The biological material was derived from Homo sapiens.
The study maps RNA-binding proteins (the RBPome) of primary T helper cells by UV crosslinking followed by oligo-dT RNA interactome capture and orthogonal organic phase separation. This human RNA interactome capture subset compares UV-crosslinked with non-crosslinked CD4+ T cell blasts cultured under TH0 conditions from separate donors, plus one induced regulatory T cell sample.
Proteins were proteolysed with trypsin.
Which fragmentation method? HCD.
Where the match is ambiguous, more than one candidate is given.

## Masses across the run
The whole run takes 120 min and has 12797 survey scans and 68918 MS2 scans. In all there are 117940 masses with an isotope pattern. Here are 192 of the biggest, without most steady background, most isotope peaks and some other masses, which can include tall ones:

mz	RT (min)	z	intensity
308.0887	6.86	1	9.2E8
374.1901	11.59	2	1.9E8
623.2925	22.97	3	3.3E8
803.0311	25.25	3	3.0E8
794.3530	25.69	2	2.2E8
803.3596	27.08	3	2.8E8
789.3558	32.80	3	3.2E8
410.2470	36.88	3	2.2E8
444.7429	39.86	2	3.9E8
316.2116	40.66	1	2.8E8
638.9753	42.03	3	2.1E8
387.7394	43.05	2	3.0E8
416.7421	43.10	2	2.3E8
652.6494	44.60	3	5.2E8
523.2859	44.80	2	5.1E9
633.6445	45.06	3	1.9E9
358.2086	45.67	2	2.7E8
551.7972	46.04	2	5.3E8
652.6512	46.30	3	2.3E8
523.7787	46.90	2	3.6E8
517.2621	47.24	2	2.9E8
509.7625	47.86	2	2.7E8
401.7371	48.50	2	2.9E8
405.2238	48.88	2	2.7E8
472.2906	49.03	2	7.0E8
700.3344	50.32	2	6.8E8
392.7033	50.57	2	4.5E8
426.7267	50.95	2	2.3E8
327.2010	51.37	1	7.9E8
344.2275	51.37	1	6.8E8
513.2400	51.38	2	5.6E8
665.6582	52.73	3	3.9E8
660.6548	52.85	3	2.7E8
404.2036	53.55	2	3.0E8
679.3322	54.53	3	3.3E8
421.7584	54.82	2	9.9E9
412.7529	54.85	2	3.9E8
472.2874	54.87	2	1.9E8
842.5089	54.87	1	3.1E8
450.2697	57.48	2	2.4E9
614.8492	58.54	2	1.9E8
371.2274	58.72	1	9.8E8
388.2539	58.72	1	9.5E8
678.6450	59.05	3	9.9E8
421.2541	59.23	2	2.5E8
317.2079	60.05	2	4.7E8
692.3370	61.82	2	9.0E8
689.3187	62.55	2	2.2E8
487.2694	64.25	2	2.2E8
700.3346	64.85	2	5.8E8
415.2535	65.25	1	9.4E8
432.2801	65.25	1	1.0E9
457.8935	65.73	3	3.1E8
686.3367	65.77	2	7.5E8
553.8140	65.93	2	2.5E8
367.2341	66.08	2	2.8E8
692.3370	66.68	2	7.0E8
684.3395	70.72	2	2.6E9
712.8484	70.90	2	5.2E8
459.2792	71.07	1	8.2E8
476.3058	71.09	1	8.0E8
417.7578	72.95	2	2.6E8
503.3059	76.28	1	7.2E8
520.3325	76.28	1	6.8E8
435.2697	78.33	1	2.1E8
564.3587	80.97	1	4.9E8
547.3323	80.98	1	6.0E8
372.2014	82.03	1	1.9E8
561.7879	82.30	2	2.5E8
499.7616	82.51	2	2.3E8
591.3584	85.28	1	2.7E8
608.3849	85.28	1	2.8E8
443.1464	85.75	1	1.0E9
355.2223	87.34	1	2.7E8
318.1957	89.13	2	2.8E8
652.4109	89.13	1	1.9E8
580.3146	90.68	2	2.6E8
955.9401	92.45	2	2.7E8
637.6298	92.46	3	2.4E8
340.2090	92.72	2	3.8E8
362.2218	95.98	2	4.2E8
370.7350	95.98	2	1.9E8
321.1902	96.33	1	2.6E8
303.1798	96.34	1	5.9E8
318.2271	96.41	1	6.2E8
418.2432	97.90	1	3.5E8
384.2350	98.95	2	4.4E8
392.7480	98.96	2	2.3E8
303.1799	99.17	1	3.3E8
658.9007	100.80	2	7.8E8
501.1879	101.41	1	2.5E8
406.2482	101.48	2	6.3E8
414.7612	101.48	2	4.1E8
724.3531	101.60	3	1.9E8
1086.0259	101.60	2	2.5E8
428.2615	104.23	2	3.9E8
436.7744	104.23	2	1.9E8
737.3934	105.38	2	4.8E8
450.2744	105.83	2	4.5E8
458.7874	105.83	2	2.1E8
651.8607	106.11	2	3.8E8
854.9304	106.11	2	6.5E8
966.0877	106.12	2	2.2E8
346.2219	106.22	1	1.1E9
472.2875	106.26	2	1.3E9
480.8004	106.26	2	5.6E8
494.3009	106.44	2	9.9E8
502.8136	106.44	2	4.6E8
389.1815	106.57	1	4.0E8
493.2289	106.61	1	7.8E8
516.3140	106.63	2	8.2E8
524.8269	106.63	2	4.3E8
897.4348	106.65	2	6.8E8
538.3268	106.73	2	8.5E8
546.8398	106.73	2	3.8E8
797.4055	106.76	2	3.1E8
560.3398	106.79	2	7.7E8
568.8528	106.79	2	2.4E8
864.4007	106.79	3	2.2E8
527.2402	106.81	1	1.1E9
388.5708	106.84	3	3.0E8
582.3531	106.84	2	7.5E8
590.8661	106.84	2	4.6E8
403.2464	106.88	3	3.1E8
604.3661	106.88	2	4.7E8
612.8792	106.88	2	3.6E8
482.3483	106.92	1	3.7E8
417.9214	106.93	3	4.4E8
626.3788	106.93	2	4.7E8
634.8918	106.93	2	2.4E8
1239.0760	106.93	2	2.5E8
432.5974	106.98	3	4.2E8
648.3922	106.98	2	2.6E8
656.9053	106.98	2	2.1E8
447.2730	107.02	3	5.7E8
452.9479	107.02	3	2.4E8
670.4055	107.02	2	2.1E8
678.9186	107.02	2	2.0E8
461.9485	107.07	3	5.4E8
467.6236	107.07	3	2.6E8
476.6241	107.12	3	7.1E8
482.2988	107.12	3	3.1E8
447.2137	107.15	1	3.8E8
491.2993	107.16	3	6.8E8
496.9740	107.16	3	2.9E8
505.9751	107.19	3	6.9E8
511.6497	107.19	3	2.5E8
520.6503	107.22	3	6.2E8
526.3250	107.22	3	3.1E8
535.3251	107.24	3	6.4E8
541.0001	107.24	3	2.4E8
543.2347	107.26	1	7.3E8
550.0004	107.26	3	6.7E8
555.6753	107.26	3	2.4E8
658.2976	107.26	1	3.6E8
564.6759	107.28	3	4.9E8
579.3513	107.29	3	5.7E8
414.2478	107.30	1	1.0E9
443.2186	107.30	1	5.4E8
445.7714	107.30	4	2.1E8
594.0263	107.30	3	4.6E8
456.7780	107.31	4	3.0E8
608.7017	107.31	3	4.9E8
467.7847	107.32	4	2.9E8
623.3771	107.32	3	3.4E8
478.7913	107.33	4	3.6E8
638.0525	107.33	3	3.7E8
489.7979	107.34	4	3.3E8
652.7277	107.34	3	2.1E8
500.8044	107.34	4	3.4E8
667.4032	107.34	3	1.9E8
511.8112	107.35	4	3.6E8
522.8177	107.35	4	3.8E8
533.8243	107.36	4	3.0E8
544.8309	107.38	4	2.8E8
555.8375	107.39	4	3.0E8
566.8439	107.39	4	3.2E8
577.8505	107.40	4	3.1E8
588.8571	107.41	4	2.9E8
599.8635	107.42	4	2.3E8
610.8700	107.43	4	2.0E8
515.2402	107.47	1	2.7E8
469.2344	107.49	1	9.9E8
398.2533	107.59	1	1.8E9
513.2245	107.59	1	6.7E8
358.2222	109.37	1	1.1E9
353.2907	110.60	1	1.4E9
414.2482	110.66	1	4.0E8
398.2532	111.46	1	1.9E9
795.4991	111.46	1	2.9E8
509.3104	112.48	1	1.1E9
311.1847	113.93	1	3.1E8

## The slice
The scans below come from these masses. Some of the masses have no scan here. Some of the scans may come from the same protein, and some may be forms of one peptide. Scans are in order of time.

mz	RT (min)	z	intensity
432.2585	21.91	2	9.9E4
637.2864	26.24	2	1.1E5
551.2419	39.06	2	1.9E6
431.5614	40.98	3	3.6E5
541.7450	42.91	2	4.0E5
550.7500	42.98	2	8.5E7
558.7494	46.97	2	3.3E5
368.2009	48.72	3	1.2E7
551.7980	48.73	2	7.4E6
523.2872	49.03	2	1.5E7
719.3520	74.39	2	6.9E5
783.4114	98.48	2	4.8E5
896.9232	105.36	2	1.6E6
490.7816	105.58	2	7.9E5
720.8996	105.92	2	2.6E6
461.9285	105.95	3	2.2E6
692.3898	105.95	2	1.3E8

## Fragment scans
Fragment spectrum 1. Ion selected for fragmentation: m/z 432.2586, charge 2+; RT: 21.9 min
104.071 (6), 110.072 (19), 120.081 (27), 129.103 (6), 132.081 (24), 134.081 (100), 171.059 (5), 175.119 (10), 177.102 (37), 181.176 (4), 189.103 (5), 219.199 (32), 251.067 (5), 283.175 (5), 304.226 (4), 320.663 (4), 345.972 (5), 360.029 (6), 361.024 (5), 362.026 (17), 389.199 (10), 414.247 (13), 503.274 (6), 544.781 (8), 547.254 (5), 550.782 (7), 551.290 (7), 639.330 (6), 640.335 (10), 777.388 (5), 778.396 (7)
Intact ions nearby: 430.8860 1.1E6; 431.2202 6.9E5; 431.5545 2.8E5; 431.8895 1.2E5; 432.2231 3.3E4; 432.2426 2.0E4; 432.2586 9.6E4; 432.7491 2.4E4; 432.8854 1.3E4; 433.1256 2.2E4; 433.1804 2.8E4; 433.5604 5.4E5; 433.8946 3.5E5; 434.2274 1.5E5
Peak identities: none made
Ranked matches: none found

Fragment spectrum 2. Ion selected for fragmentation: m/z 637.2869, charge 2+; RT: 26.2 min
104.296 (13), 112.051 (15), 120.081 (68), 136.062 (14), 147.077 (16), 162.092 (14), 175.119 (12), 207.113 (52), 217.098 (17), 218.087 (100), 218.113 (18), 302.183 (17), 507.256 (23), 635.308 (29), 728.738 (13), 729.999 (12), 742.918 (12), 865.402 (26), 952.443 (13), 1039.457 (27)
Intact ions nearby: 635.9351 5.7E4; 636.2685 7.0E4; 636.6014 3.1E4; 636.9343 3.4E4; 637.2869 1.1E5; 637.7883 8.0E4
Peak identities: 175.119 is y1, 507.256 is y5, 635.308 is y6, 865.402 is y8, 952.443 is y9, 1039.457 is y10, 217.098 is b2-H2O, 207.113 is a2, 120.081 is imm(F)
Ranked matches: {"FSSSTEQSSASR": "95%"}

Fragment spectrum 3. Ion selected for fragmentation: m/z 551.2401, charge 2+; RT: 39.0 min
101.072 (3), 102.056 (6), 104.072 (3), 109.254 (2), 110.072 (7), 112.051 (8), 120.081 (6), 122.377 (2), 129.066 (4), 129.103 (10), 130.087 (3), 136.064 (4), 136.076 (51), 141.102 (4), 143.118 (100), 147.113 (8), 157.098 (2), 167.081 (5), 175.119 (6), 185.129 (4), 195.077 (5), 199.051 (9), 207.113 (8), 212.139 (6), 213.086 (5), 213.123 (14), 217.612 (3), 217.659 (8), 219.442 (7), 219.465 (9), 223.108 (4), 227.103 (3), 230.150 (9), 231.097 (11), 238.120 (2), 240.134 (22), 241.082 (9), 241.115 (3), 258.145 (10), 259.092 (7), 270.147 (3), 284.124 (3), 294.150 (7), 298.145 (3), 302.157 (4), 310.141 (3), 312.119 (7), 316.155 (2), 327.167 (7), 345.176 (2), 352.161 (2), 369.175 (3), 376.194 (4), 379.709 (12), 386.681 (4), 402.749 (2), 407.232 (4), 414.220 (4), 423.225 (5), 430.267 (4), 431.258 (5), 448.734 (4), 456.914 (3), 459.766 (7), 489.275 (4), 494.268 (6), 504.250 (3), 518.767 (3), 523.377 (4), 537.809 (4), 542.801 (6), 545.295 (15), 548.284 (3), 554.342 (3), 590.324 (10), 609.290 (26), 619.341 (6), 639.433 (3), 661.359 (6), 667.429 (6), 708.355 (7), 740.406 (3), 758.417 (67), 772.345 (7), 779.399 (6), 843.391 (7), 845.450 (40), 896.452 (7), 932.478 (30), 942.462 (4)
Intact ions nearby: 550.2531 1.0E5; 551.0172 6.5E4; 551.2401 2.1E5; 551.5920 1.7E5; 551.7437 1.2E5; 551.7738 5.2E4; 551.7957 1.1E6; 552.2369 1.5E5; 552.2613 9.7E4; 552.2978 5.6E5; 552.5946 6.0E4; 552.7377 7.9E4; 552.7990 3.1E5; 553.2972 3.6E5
Peak identities: 147.113 is y1, 294.150 is y2, 407.232 is y3, 494.268 is y4, 609.290 is y5, 772.345 is y6, 386.681 is y6²⁺, 843.391 is y7, 259.092 is b2, 129.103 is y1-H2O, 130.087 is y1-NH3, 230.150 is y2-CH4SO, 430.267 is y4-CH4SO, 545.295 is y5-CH4SO, 708.355 is y6-CH4SO, 241.082 is b2-H2O, 312.119 is b3-H2O, 102.056 is a1, 231.097 is a2, 136.076 is imm(Y)
Ranked matches: {"EEAYN[+0.9840]SLM[+15.9949]K": "99%"}

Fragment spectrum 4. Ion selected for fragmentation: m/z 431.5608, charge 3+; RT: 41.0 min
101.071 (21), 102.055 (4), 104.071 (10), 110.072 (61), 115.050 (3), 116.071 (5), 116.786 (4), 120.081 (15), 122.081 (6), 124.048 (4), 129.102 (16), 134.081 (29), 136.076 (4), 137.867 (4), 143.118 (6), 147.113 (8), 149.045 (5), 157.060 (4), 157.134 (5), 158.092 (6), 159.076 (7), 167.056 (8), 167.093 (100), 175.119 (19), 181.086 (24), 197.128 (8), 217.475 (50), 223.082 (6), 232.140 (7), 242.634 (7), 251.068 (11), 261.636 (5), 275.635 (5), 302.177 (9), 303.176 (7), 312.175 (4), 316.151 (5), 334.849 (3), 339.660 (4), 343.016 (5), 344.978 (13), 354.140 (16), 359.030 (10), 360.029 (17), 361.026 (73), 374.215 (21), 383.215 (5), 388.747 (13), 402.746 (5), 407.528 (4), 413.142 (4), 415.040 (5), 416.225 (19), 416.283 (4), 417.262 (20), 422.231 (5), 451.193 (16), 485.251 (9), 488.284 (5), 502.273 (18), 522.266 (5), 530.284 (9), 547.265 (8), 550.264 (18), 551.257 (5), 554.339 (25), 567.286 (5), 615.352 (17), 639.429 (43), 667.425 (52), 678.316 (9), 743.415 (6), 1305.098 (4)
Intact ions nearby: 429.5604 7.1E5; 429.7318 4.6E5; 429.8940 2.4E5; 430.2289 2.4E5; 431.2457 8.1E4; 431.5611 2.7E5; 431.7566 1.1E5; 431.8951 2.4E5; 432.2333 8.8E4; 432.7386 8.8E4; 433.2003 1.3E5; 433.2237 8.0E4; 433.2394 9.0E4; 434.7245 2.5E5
Peak identities: 175.119 is y1, 232.140 is y2, 303.176 is y3, 374.215 is y4, 502.273 is y5, 615.352 is y6, 743.415 is y7, 354.140 is b3, 451.193 is b4, 550.264 is b5, 275.635 is b5²⁺, 678.316 is b6, 339.660 is b6²⁺, 158.092 is y1-NH3, 485.251 is y5-NH3, 522.266 is b10-H2O²⁺, 101.071 is imm(Q), 110.072 is imm(H)
Ranked matches: {"HTDPVQLQAAGR": "99%"}

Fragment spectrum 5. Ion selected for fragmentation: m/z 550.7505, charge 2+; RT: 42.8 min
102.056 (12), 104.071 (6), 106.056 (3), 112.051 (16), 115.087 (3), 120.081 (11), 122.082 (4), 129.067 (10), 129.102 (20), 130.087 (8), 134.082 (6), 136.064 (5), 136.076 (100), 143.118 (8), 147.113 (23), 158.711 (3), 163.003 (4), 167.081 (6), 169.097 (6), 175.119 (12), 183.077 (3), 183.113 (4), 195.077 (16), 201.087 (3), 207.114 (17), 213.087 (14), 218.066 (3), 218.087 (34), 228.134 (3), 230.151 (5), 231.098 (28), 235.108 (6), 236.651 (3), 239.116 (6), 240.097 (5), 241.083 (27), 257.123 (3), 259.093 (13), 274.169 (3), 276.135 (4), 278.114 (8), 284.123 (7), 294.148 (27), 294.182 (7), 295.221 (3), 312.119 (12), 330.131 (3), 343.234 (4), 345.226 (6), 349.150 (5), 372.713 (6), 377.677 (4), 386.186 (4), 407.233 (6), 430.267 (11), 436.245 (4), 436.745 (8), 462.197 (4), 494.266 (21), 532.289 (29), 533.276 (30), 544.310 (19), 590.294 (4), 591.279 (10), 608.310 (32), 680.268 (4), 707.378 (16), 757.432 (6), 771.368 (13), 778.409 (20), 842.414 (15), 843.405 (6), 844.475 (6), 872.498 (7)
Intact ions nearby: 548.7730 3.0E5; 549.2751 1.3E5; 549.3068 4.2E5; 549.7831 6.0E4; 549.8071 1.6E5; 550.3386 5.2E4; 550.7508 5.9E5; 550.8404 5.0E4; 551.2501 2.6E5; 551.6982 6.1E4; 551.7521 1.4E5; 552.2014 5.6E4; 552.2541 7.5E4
Relative to scan 3, the neutral mass is about 0.98 Da lighter. Shared peaks include that scan's b2, y1, y2, y3 and y4. Shifted by that mass, divided by the ion's charge: scan 3's y5 to 608.310, y6 to 771.368, y6²⁺ to 386.186, y7 to 842.414.
Peak identities: 147.113 is y1, 294.148 is y2, 407.233 is y3, 494.266 is y4, 608.310 is y5, 771.368 is y6, 386.186 is y6²⁺, 842.414 is y7, 259.093 is b2, 330.131 is b3, 129.102 is y1-H2O, 130.087 is y1-NH3, 230.151 is y2-CH4SO, 343.234 is y3-CH4SO, 430.267 is y4-CH4SO, 544.310 is y5-CH4SO, 590.294 is y5-H2O, 591.279 is y5-NH3, 707.378 is y6-CH4SO, 377.677 is y6-NH3²⁺, 778.409 is y7-CH4SO, 241.083 is b2-H2O, 312.119 is b3-H2O, 102.056 is a1, 231.098 is a2, 183.077 is internal EA-H2O, 201.087 is internal EA, 207.114 is internal AY-CO, 235.108 is internal AY, 278.114 is internal YN, 349.150 is internal AYN, 136.076 is imm(Y)
Ranked matches: {"EEAYNSLM[+15.9949]K": "99%"}

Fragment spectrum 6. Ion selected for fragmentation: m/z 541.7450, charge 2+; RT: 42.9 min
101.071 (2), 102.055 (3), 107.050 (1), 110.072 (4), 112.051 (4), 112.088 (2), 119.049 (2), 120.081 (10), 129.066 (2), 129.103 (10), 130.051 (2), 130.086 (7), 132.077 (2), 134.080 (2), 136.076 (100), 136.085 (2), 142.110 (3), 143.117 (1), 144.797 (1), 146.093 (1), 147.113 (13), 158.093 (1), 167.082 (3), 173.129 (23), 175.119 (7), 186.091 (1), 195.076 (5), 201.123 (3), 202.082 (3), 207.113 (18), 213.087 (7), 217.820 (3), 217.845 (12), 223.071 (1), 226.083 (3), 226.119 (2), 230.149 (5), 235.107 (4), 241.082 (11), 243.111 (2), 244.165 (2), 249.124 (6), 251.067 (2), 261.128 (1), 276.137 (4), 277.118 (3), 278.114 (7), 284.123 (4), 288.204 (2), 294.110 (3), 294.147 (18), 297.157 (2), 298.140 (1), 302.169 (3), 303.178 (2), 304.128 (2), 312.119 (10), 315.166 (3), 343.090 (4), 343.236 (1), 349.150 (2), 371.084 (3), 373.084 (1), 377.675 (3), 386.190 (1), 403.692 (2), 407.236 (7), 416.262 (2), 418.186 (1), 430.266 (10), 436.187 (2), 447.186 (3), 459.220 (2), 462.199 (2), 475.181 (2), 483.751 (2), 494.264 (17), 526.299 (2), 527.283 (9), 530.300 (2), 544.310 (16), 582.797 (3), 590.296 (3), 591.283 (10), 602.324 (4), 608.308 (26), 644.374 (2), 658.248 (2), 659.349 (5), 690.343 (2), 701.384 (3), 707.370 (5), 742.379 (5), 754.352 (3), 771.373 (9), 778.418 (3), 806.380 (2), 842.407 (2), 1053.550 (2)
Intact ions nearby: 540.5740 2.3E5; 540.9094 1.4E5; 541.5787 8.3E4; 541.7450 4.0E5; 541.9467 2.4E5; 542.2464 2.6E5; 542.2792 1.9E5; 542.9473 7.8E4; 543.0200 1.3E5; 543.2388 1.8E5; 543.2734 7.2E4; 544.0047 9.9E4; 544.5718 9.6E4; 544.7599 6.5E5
Relative to scan 5, the neutral mass is about 18.01 Da lighter. Recurring here: scan 5's y1, y2, y3, y4, y5, y6, y6²⁺ and y7. Moved by the same mass: that scan's b2 to 241.082, b3 to 312.119.
Peak identities: 147.113 is y1, 294.147 is y2, 407.236 is y3, 494.264 is y4, 608.308 is y5, 771.373 is y6, 386.190 is y6²⁺, 842.407 is y7, 241.082 is b2, 312.119 is b3, 475.181 is b4, 129.103 is y1-H2O, 130.086 is y1-NH3, 230.149 is y2-CH4SO, 276.137 is y2-H2O, 277.118 is y2-NH3, 343.236 is y3-CH4SO, 430.266 is y4-CH4SO, 544.310 is y5-CH4SO, 590.296 is y5-H2O, 591.283 is y5-NH3, 707.370 is y6-CH4SO, 754.352 is y6-NH3, 377.675 is y6-NH3²⁺, 223.071 is b2-H2O, 294.110 is b3-H2O, 658.248 is b6-H2O, 102.055 is a1, 213.087 is a2, 284.123 is a3, 447.186 is a4, 173.129 is internal SL-CO, 201.123 is internal SL, 202.082 is internal NS, 207.113 is internal AY-CO, 235.107 is internal AY, 261.128 is internal LM[+15.9949], 278.114 is internal YN, 297.157 is internal NSL-H2O, 315.166 is internal NSL, 349.150 is internal AYN, 462.199 is internal NSLM[+15.9949], 136.076 is imm(Y)
Ranked matches: {"EE[-18.0106]AYNSLM[+15.9949]K": "50%", "E[-18.0106]EAYNSLM[+15.9949]K": "40%"}
Positional isomers that this scan does not fully resolve.

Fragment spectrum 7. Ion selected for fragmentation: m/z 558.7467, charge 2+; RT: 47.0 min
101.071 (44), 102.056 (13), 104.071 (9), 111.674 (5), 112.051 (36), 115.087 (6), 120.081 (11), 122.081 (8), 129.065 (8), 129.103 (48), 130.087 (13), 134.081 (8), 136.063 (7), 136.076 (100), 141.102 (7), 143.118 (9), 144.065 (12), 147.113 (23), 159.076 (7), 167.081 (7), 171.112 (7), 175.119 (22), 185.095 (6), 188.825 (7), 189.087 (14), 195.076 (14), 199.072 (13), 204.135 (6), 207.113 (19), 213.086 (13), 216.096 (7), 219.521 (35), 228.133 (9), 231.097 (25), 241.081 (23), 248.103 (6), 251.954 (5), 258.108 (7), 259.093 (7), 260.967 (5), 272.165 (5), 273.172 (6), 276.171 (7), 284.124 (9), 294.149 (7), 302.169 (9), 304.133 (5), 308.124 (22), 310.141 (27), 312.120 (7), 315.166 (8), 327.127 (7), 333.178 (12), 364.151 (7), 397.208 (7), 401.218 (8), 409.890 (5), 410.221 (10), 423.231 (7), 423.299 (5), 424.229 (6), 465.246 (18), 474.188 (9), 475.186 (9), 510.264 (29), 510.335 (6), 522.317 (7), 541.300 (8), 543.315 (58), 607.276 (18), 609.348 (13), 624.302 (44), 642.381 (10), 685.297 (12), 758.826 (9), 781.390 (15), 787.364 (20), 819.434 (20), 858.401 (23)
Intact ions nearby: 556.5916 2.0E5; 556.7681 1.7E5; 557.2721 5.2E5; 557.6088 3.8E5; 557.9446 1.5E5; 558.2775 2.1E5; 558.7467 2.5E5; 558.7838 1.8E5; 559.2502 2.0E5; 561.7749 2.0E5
Relative to scan 5, this peptide measures about 15.99 Da heavier. Shared peaks include scan 5's b2 and y1. Moved by the same mass: scan 5's y2 to 310.141, y3 to 423.231, y4 to 510.264, y5 to 624.302, y6 to 787.364.
Peak identities: 147.113 is y1, 310.141 is y2, 423.231 is y3, 510.264 is y4, 624.302 is y5, 787.364 is y6, 858.401 is y7, 259.093 is b2, 129.103 is y1-H2O, 130.087 is y1-NH3, 607.276 is y5-NH3, 241.081 is b2-H2O, 312.120 is b3-H2O, 475.186 is b4-H2O, 102.056 is a1, 231.097 is a2, 315.166 is internal NSL, 364.151 is internal EAY, 136.076 is imm(Y)
Ranked matches: {"EEAYNSLM[+31.9898]K": "90%"}

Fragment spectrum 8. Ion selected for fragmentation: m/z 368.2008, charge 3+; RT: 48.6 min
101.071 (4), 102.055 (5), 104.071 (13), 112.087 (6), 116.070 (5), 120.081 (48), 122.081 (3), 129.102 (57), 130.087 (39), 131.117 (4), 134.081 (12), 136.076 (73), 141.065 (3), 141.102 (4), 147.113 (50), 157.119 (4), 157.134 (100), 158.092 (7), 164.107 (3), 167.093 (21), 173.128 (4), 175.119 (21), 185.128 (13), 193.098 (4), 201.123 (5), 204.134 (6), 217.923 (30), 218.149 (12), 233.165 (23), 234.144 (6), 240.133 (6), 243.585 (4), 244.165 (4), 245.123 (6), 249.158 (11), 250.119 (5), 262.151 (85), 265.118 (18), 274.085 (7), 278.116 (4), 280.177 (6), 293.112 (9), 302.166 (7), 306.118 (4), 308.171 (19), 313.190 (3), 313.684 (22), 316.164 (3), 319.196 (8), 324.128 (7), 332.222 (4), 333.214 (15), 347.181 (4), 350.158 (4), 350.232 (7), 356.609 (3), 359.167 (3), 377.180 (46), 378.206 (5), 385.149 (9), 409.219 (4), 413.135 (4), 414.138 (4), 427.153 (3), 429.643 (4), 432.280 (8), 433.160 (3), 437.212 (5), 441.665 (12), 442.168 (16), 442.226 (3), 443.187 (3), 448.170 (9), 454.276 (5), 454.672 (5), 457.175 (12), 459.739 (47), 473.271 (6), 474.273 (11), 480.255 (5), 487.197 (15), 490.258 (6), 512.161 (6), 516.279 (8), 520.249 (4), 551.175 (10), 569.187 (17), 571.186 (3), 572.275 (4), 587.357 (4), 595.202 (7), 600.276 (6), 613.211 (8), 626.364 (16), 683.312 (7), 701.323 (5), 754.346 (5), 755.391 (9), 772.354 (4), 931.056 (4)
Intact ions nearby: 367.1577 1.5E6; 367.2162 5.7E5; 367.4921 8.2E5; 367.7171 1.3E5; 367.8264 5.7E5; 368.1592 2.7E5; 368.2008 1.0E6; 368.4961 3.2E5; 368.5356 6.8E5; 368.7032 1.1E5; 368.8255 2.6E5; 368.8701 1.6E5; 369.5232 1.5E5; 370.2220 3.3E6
Peak identities: 147.113 is y1, 218.149 is y2, 319.196 is y3, 432.280 is y4, 626.364 is y5, 313.684 is y5²⁺, 755.391 is y6, 378.206 is y6²⁺, 459.739 is y7²⁺, 516.279 is y8²⁺, 185.128 is b2, 129.102 is y1-H2O, 130.087 is y1-NH3, 201.123 is y2-NH3, 302.166 is y3-NH3, 157.134 is a2, 409.219 is internal H[+57.0215]LT, 437.212 is internal EH[+57.0215]L, 480.255 is internal H[+57.0215]LTA, 487.197 is internal YEH[+57.0215], 600.276 is internal LYEH[+57.0215], 102.055 is imm(E), 136.076 is imm(Y)
Ranked matches: {"ALYEH[+57.0215]LTAK": "90%"}

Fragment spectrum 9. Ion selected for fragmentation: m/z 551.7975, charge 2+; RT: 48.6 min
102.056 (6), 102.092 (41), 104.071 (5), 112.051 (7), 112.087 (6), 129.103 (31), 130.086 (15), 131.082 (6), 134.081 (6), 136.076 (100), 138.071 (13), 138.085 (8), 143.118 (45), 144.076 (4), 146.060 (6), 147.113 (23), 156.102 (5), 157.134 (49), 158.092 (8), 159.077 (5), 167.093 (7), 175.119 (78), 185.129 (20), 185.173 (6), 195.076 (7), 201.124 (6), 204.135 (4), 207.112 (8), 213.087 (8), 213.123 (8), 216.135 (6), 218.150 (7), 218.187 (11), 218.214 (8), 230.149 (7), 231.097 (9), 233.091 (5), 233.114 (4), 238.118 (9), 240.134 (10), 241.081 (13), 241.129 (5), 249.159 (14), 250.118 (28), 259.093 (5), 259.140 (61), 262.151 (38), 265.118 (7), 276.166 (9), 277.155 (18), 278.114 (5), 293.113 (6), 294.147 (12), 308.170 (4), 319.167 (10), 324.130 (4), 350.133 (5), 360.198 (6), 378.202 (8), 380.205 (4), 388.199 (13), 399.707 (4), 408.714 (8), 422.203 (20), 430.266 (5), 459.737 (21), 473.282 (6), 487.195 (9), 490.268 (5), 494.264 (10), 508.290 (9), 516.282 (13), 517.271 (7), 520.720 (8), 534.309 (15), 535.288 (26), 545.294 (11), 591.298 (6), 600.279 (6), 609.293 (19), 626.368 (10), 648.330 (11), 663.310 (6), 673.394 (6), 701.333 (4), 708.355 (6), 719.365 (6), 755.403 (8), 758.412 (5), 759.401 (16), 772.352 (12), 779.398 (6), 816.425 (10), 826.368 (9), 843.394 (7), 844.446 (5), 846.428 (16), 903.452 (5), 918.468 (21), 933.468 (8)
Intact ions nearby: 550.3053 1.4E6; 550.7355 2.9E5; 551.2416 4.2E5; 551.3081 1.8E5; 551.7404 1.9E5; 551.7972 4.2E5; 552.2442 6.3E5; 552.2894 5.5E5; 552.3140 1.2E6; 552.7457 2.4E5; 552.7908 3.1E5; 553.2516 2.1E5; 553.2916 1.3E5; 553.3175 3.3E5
The same neutral mass as scan 8, at another charge and at about the same time. The peaks in common include that scan's b2, y1, y2, y5, y6, y6²⁺, y7²⁺ and y8²⁺.
Peak identities: 147.113 is y1, 218.150 is y2, 626.368 is y5, 755.403 is y6, 378.202 is y6²⁺, 918.468 is y7, 459.737 is y7²⁺, 516.282 is y8²⁺, 185.129 is b2, 129.103 is y1-H2O, 130.086 is y1-NH3, 201.124 is y2-NH3, 157.134 is a2, 487.195 is internal YEH[+57.0215], 600.279 is internal LYEH[+57.0215], 102.056 is imm(E), 136.076 is imm(Y)
Ranked matches: {"ALYEH[+57.0215]LTAK": "70%"}

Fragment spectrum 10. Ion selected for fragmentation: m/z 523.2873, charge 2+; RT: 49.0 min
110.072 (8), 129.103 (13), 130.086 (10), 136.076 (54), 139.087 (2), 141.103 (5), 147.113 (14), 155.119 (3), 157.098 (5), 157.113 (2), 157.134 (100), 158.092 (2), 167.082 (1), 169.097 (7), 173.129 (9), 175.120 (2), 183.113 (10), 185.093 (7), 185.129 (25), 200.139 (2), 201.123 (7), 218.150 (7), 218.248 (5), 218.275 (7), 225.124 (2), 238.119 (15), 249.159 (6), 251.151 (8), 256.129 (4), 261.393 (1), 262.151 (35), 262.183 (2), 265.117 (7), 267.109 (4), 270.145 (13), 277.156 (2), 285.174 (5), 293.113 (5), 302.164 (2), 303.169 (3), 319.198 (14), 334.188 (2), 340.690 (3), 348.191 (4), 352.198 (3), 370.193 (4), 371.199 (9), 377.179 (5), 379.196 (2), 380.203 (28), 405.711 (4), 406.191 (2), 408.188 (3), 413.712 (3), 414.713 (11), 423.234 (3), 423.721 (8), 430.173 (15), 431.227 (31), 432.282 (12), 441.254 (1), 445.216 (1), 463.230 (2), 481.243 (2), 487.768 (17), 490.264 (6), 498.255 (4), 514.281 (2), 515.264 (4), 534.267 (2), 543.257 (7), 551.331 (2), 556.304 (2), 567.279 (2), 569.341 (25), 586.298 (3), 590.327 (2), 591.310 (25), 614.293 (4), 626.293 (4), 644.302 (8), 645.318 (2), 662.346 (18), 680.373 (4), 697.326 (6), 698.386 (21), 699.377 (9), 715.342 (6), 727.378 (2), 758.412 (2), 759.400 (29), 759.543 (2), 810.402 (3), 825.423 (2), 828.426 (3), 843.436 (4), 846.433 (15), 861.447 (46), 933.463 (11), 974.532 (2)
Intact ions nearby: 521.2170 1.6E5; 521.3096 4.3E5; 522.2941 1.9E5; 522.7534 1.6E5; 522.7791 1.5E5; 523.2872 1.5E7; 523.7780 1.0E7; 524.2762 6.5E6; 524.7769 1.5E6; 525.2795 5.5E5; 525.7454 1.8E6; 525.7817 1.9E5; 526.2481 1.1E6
Against scan 8, this peptide measures about 57.02 Da lighter. Shared peaks include that scan's b2, y1, y2, y3 and y4. Moved by the same mass, divided by the ion's charge: scan 8's y5 to 569.341, y5²⁺ to 285.174, y6 to 698.386, y7²⁺ to 431.227, y8²⁺ to 487.768.
Peak identities: 147.113 is y1, 218.150 is y2, 319.198 is y3, 432.282 is y4, 569.341 is y5, 285.174 is y5²⁺, 698.386 is y6, 861.447 is y7, 431.227 is y7²⁺, 974.532 is y8, 487.768 is y8²⁺, 185.129 is b2, 348.191 is b3, 614.293 is b5, 727.378 is b6, 828.426 is b7, 414.713 is b7²⁺, 129.103 is y1-H2O, 130.086 is y1-NH3, 200.139 is y2-H2O, 201.123 is y2-NH3, 551.331 is y5-H2O, 680.373 is y6-H2O, 340.690 is y6-H2O²⁺, 843.436 is y7-H2O, 405.711 is b7-H2O²⁺, 157.134 is a2, 586.298 is a5, 514.281 is precursor-H2O²⁺, 249.159 is internal LY-CO, 251.151 is internal HL, 265.117 is internal YE-CO, 267.109 is internal EH, 277.156 is internal LY, 293.113 is internal YE, 334.188 is internal HLT-H2O, 352.198 is internal HLT, 423.234 is internal HLTA, 430.173 is internal YEH, 481.243 is internal EHLT, 543.257 is internal LYEH, 110.072 is imm(H), 136.076 is imm(Y)
Ranked matches: {"ALYEHLTAK": "99%"}

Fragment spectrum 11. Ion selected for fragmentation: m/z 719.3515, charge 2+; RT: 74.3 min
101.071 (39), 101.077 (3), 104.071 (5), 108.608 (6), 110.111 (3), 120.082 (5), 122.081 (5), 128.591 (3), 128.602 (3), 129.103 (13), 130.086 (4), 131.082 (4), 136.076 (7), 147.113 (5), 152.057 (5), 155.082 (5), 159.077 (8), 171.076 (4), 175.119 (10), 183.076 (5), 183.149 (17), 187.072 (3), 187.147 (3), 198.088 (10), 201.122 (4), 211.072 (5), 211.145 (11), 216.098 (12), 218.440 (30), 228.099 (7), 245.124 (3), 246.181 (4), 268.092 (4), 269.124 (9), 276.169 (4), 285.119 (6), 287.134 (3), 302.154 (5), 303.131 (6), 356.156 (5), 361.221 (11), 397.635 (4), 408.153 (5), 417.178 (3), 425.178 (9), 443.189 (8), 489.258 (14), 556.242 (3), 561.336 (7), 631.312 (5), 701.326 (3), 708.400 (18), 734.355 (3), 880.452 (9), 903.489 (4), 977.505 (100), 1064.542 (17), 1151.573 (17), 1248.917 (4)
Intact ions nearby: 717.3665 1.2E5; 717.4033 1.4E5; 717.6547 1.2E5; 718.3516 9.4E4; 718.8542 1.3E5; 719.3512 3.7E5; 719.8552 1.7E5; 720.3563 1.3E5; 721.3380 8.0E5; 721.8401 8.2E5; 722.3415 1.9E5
Peak identities: 175.119 is y1, 361.221 is y3, 561.336 is y5, 708.400 is y6, 880.452 is y8, 977.505 is y9, 489.258 is y9²⁺, 1064.542 is y10, 1151.573 is y11, 159.077 is b2, 287.134 is b3, 631.312 is y12-H2O²⁺, 269.124 is b3-H2O, 356.156 is b4-H2O, 443.189 is b5-H2O, 131.082 is a2, 155.082 is internal PG, 198.088 is internal SQ-H2O, 201.122 is internal SI, 216.098 is internal SQ, 285.119 is internal SQS-H2O, 303.131 is internal SQS, 417.178 is internal PGDF, 101.071 is imm(Q), 120.082 is imm(F)
Ranked matches: {"ASQSSPGDFSISVR": "99%"}

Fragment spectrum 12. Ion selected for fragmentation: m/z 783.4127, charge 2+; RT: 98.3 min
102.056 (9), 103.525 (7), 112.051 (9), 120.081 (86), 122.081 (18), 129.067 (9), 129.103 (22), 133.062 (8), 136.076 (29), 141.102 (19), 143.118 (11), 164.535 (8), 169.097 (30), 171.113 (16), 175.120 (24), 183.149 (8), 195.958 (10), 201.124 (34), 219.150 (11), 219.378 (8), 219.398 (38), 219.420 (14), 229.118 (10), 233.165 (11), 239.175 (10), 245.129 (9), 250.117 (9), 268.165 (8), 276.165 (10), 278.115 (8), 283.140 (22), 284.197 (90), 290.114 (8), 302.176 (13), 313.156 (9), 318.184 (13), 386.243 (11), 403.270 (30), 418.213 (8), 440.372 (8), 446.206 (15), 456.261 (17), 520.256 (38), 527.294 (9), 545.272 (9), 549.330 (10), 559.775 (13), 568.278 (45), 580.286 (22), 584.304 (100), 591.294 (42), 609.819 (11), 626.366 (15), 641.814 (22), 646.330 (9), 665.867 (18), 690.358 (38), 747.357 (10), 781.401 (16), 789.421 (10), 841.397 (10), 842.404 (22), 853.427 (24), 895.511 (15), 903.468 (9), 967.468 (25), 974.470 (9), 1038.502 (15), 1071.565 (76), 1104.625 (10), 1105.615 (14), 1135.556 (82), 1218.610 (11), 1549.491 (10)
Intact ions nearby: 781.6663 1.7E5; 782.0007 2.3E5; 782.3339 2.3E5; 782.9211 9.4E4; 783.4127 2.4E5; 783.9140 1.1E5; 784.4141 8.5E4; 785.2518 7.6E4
Peak identities: 175.120 is y1, 276.165 is y2, 520.256 is y4, 591.294 is y5, 690.358 is y6, 853.427 is y7, 967.468 is y8, 1038.502 is y9, 1135.556 is y10, 568.278 is y10²⁺, 641.814 is y11²⁺, 171.113 is b2, 284.197 is b3, 527.294 is y5-CH4SO, 626.366 is y6-CH4SO, 789.421 is y7-CH4SO, 418.213 is y7-H2O²⁺, 903.468 is y8-CH4SO, 1071.565 is y10-CH4SO, 559.775 is y10-NH3²⁺, 609.819 is y11-CH4SO²⁺, 143.118 is a2, 141.102 is internal PA-CO, 169.097 is internal PA, 245.129 is internal FP, 250.117 is internal NY-CO, 268.165 is internal VAP, 278.115 is internal NY, 283.140 is internal PAN, 318.184 is internal GLF, 446.206 is internal PANY, 545.272 is internal PANYV, 120.081 is imm(F), 136.076 is imm(Y)
Ranked matches: {"LGLFPANYVAPM[+15.9949]TR": "99%"}

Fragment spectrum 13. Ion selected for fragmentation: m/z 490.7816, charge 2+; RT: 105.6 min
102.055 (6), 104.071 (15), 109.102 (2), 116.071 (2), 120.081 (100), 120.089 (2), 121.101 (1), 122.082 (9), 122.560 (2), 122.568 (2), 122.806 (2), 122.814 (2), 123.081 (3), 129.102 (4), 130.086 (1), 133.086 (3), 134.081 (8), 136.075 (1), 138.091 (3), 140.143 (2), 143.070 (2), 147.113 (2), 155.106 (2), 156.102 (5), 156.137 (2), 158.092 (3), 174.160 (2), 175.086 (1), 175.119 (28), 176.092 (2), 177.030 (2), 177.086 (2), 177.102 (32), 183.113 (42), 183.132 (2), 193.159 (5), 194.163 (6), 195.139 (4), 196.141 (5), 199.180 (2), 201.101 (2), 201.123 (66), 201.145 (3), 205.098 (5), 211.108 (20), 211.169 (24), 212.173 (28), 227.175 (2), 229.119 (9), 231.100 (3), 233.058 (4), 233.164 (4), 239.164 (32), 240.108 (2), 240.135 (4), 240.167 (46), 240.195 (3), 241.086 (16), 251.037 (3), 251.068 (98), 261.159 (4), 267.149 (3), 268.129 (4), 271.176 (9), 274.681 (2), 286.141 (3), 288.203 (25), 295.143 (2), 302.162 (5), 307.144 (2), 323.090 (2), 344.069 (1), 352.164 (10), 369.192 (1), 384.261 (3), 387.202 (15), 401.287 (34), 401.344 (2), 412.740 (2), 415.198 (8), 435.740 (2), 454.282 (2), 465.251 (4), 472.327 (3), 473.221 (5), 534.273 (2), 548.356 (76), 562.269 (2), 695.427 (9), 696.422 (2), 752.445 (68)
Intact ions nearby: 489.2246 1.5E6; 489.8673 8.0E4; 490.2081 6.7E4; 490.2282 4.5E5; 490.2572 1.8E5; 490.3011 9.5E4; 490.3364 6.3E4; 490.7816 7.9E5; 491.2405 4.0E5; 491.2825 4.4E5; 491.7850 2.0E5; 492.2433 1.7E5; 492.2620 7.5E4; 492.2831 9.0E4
Peak identities: 175.119 is y1, 288.203 is y2, 401.287 is y3, 548.356 is y4, 274.681 is y4²⁺, 695.427 is y5, 752.445 is y6, 229.119 is b2, 286.141 is b3, 158.092 is y1-NH3, 271.176 is y2-NH3, 384.261 is y3-NH3, 211.108 is b2-H2O, 268.129 is b3-H2O, 415.198 is b4-H2O, 562.269 is b5-H2O, 102.055 is a1, 201.123 is a2, 177.102 is internal GF-CO, 199.180 is internal II-CO, 205.098 is internal GF, 227.175 is internal II, 233.164 is internal FI-CO, 261.159 is internal FI, 267.149 is internal FF-CO, 295.143 is internal FF, 352.164 is internal GFF, 465.251 is internal GFFI, 120.081 is imm(F)
Ranked matches: {"EVGFFIIR": "99%"}

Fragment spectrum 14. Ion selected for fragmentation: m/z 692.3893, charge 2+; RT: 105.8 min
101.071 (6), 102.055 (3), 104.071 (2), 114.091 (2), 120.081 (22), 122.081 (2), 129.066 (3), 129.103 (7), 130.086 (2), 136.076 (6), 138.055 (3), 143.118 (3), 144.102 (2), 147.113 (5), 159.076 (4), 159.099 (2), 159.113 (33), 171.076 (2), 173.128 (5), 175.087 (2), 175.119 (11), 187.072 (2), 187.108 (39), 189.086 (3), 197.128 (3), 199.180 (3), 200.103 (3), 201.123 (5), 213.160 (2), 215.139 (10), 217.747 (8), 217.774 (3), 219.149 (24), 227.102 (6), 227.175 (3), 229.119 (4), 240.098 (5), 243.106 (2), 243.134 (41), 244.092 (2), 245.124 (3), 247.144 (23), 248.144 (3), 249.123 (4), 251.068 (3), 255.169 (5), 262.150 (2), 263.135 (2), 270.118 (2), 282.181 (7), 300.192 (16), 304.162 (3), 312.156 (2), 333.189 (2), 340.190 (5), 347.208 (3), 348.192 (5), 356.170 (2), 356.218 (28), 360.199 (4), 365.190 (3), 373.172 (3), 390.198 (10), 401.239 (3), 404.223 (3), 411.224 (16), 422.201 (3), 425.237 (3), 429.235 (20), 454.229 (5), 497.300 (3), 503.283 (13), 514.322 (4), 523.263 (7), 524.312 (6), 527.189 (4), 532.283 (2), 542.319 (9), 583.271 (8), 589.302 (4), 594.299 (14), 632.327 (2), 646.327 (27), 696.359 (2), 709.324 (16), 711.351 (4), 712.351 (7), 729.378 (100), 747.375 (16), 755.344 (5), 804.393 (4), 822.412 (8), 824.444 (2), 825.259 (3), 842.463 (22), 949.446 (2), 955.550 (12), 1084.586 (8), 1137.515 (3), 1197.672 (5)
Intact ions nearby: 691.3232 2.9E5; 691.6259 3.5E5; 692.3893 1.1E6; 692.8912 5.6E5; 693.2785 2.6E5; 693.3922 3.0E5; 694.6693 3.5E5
Peak identities: 147.113 is y1, 390.198 is y3, 503.283 is y4, 632.327 is y5, 729.378 is y6, 365.190 is y6²⁺, 842.463 is y7, 955.550 is y8, 1084.586 is y9, 1197.672 is y10, 187.108 is b2, 300.192 is b3, 429.235 is b4, 542.319 is b5, 129.103 is y1-H2O, 130.086 is y1-NH3, 373.172 is y3-NH3, 712.351 is y6-NH3, 824.444 is y7-H2O, 282.181 is b3-H2O, 411.224 is b4-H2O, 524.312 is b5-H2O, 159.113 is a2, 401.239 is a4, 514.322 is a5, 199.180 is internal LI-CO, 213.160 is internal VL, 215.139 is internal LE-CO, 227.102 is internal PE, 227.175 is internal LI, 243.134 is internal LE, 244.092 is internal NE, 356.218 is internal LEL, 454.229 is internal PELN, 583.271 is internal PELNE, 102.055 is imm(E)
Ranked matches: {"SVLELIPELNEK": "99%"}

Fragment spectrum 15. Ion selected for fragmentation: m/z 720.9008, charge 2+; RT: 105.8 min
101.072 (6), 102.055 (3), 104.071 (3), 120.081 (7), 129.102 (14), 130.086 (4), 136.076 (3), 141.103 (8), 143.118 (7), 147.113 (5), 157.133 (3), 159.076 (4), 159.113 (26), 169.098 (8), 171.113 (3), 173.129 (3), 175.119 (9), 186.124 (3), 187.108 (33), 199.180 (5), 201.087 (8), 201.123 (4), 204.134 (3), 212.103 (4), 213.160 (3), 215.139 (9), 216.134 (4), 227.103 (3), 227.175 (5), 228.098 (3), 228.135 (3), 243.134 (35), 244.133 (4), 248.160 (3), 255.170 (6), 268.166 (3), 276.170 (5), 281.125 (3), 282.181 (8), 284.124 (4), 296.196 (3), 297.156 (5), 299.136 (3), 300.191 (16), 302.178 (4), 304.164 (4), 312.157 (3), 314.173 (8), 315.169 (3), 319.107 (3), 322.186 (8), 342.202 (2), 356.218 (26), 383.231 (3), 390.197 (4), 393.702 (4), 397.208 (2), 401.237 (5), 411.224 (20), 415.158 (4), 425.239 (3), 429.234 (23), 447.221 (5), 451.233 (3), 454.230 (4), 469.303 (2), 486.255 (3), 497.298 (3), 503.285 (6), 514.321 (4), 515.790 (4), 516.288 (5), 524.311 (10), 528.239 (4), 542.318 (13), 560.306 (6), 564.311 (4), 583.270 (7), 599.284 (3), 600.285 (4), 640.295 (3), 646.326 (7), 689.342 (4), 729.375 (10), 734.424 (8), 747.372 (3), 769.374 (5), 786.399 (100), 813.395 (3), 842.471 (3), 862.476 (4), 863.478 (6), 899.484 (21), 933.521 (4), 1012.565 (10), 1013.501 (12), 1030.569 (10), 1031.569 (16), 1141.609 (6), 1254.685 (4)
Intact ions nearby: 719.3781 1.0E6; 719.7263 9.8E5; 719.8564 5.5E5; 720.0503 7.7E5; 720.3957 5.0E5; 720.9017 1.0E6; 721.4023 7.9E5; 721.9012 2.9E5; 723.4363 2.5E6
Relative to scan 14, this peptide measures about 57.02 Da heavier. Shared peaks include scan 14's b2, b3, b4, b5 and y1. Shifted by that mass, divided by the ion's charge: that scan's y3 to 447.221, y4 to 560.306, y5 to 689.342, y6 to 786.399, y6²⁺ to 393.702.
Peak identities: 147.113 is y1, 447.221 is y3, 560.306 is y4, 689.342 is y5, 786.399 is y6, 393.702 is y6²⁺, 899.484 is y7, 1012.565 is y8, 1141.609 is y9, 1254.685 is y10, 187.108 is b2, 300.191 is b3, 429.234 is b4, 542.318 is b5, 129.102 is y1-H2O, 130.086 is y1-NH3, 315.169 is y2-H2O, 769.374 is y6-NH3, 169.098 is b2-H2O, 282.181 is b3-H2O, 411.224 is b4-H2O, 524.311 is b5-H2O, 863.478 is b8-H2O, 159.113 is a2, 401.237 is a4, 514.321 is a5, 199.180 is internal LI-CO, 213.160 is internal VL, 215.139 is internal LE-CO, 227.103 is internal PE, 227.175 is internal LI, 228.135 is internal LN, 243.134 is internal LE, 342.202 is internal VLE, 356.218 is internal LEL, 454.230 is internal PELN, 469.303 is internal LELI, 640.295 is internal PELNE[+57.0215], 102.055 is imm(E)
Ranked matches: {"SVLELIPELNE[+57.0215]K": "50%", "SVLELIPE[+57.0215]LNEK": "20%"}
Positional isomers that this scan does not fully resolve.

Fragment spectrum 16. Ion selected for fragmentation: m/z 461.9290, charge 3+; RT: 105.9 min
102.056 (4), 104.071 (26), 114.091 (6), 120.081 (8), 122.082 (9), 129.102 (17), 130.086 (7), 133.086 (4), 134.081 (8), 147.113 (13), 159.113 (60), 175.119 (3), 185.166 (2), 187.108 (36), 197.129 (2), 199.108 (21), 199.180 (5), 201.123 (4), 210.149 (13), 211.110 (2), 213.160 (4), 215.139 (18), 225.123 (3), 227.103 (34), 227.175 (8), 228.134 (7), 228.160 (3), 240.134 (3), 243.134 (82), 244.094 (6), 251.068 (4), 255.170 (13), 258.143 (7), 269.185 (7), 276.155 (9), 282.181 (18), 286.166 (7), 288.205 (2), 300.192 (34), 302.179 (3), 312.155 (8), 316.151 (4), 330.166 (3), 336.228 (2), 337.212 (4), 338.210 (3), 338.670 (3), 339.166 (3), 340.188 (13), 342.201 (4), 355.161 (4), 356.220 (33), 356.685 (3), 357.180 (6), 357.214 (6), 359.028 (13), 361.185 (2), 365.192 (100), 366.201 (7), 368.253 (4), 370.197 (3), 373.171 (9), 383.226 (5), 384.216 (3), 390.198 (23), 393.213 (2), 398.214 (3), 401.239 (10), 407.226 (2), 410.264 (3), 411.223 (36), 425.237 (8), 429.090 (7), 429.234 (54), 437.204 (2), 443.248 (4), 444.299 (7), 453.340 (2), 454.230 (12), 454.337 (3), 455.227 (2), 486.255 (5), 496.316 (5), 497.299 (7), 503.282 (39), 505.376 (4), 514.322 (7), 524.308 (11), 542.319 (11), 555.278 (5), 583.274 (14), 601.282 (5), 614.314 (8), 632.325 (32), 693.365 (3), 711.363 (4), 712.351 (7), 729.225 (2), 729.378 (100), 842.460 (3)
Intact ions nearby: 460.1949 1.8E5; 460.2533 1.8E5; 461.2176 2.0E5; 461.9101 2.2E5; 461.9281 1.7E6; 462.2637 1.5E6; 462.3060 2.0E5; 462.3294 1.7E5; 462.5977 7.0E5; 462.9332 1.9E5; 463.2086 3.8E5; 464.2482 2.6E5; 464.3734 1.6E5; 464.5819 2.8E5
The same neutral mass as scan 14, in a different charge state and at about the same time. Recurring here: scan 14's b5, y1, y3, y4, y5, y6, y6²⁺ and y7.
Peak identities: 147.113 is y1, 276.155 is y2, 390.198 is y3, 503.282 is y4, 632.325 is y5, 729.378 is y6, 365.192 is y6²⁺, 842.460 is y7, 187.108 is b2, 300.192 is b3, 429.234 is b4, 542.319 is b5, 129.102 is y1-H2O, 130.086 is y1-NH3, 258.143 is y2-H2O, 373.171 is y3-NH3, 486.255 is y4-NH3, 614.314 is y5-H2O, 711.363 is y6-H2O, 712.351 is y6-NH3, 282.181 is b3-H2O, 411.223 is b4-H2O, 524.308 is b5-H2O, 159.113 is a2, 401.239 is a4, 514.322 is a5, 185.166 is internal VL-CO, 199.108 is internal PE-CO, 199.180 is internal LI-CO, 213.160 is internal VL, 215.139 is internal LE-CO, 225.123 is internal LE-H2O, 227.103 is internal PE, 227.175 is internal LI, 228.134 is internal LN, 243.134 is internal LE, 244.094 is internal NE, 338.210 is internal LEL-H2O, 340.188 is internal IPE, 342.201 is internal VLE, 356.220 is internal LEL, 454.230 is internal PELN, 583.274 is internal PELNE, 102.056 is imm(E)
Ranked matches: {"SVLELIPELNEK": "99%"}

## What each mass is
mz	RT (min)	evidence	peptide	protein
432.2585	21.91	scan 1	not assigned	-
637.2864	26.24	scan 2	FSSSTEQSSASR	DVL2 (or a close relative)
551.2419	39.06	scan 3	EEAYN[+0.9840]SLM[+15.9949]K	LRPPRC
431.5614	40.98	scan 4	HTDPVQLQAAGR	GRAP2
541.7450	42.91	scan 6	EE[-18.0106]AYNSLM[+15.9949]K (site uncertain)	LRPPRC
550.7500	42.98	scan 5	EEAYNSLM[+15.9949]K	LRPPRC
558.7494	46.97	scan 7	EEAYNSLM[+31.9898]K	LRPPRC
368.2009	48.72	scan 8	ALYEH[+57.0215]LTAK	LRPPRC
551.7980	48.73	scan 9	ALYEH[+57.0215]LTAK (uncertain)	LRPPRC, if the peptide is right
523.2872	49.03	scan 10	ALYEHLTAK	LRPPRC
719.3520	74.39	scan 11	ASQSSPGDFSISVR	GRAP2
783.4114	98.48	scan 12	LGLFPANYVAPM[+15.9949]TR	GRAP2
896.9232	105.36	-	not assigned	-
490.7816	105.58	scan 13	EVGFFIIR	GRAP2
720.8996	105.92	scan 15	SVLELIPELNE[+57.0215]K (uncertain)	LRPPRC, if the peptide is right
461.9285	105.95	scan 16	SVLELIPELNEK	LRPPRC
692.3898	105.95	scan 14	SVLELIPELNEK	LRPPRC

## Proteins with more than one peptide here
- Scans 3, 5, 6, 7, 8, 10, 14 and 16: 3 peptides of Leucine-rich PPR motif-containing protein, mitochondrial (LRPPRC, P42704). These scans cover residues 1306-1326 and 1339-1347 of its 1394 residues. Scans 9 and 15 may belong here too.
- Scans 4, 11, 12 and 13: 4 peptides of GRB2-related adapter protein 2 (GRAP2, O75791). These scans cover residues 76-97, 261-272 and 317-330 of its 330 residues.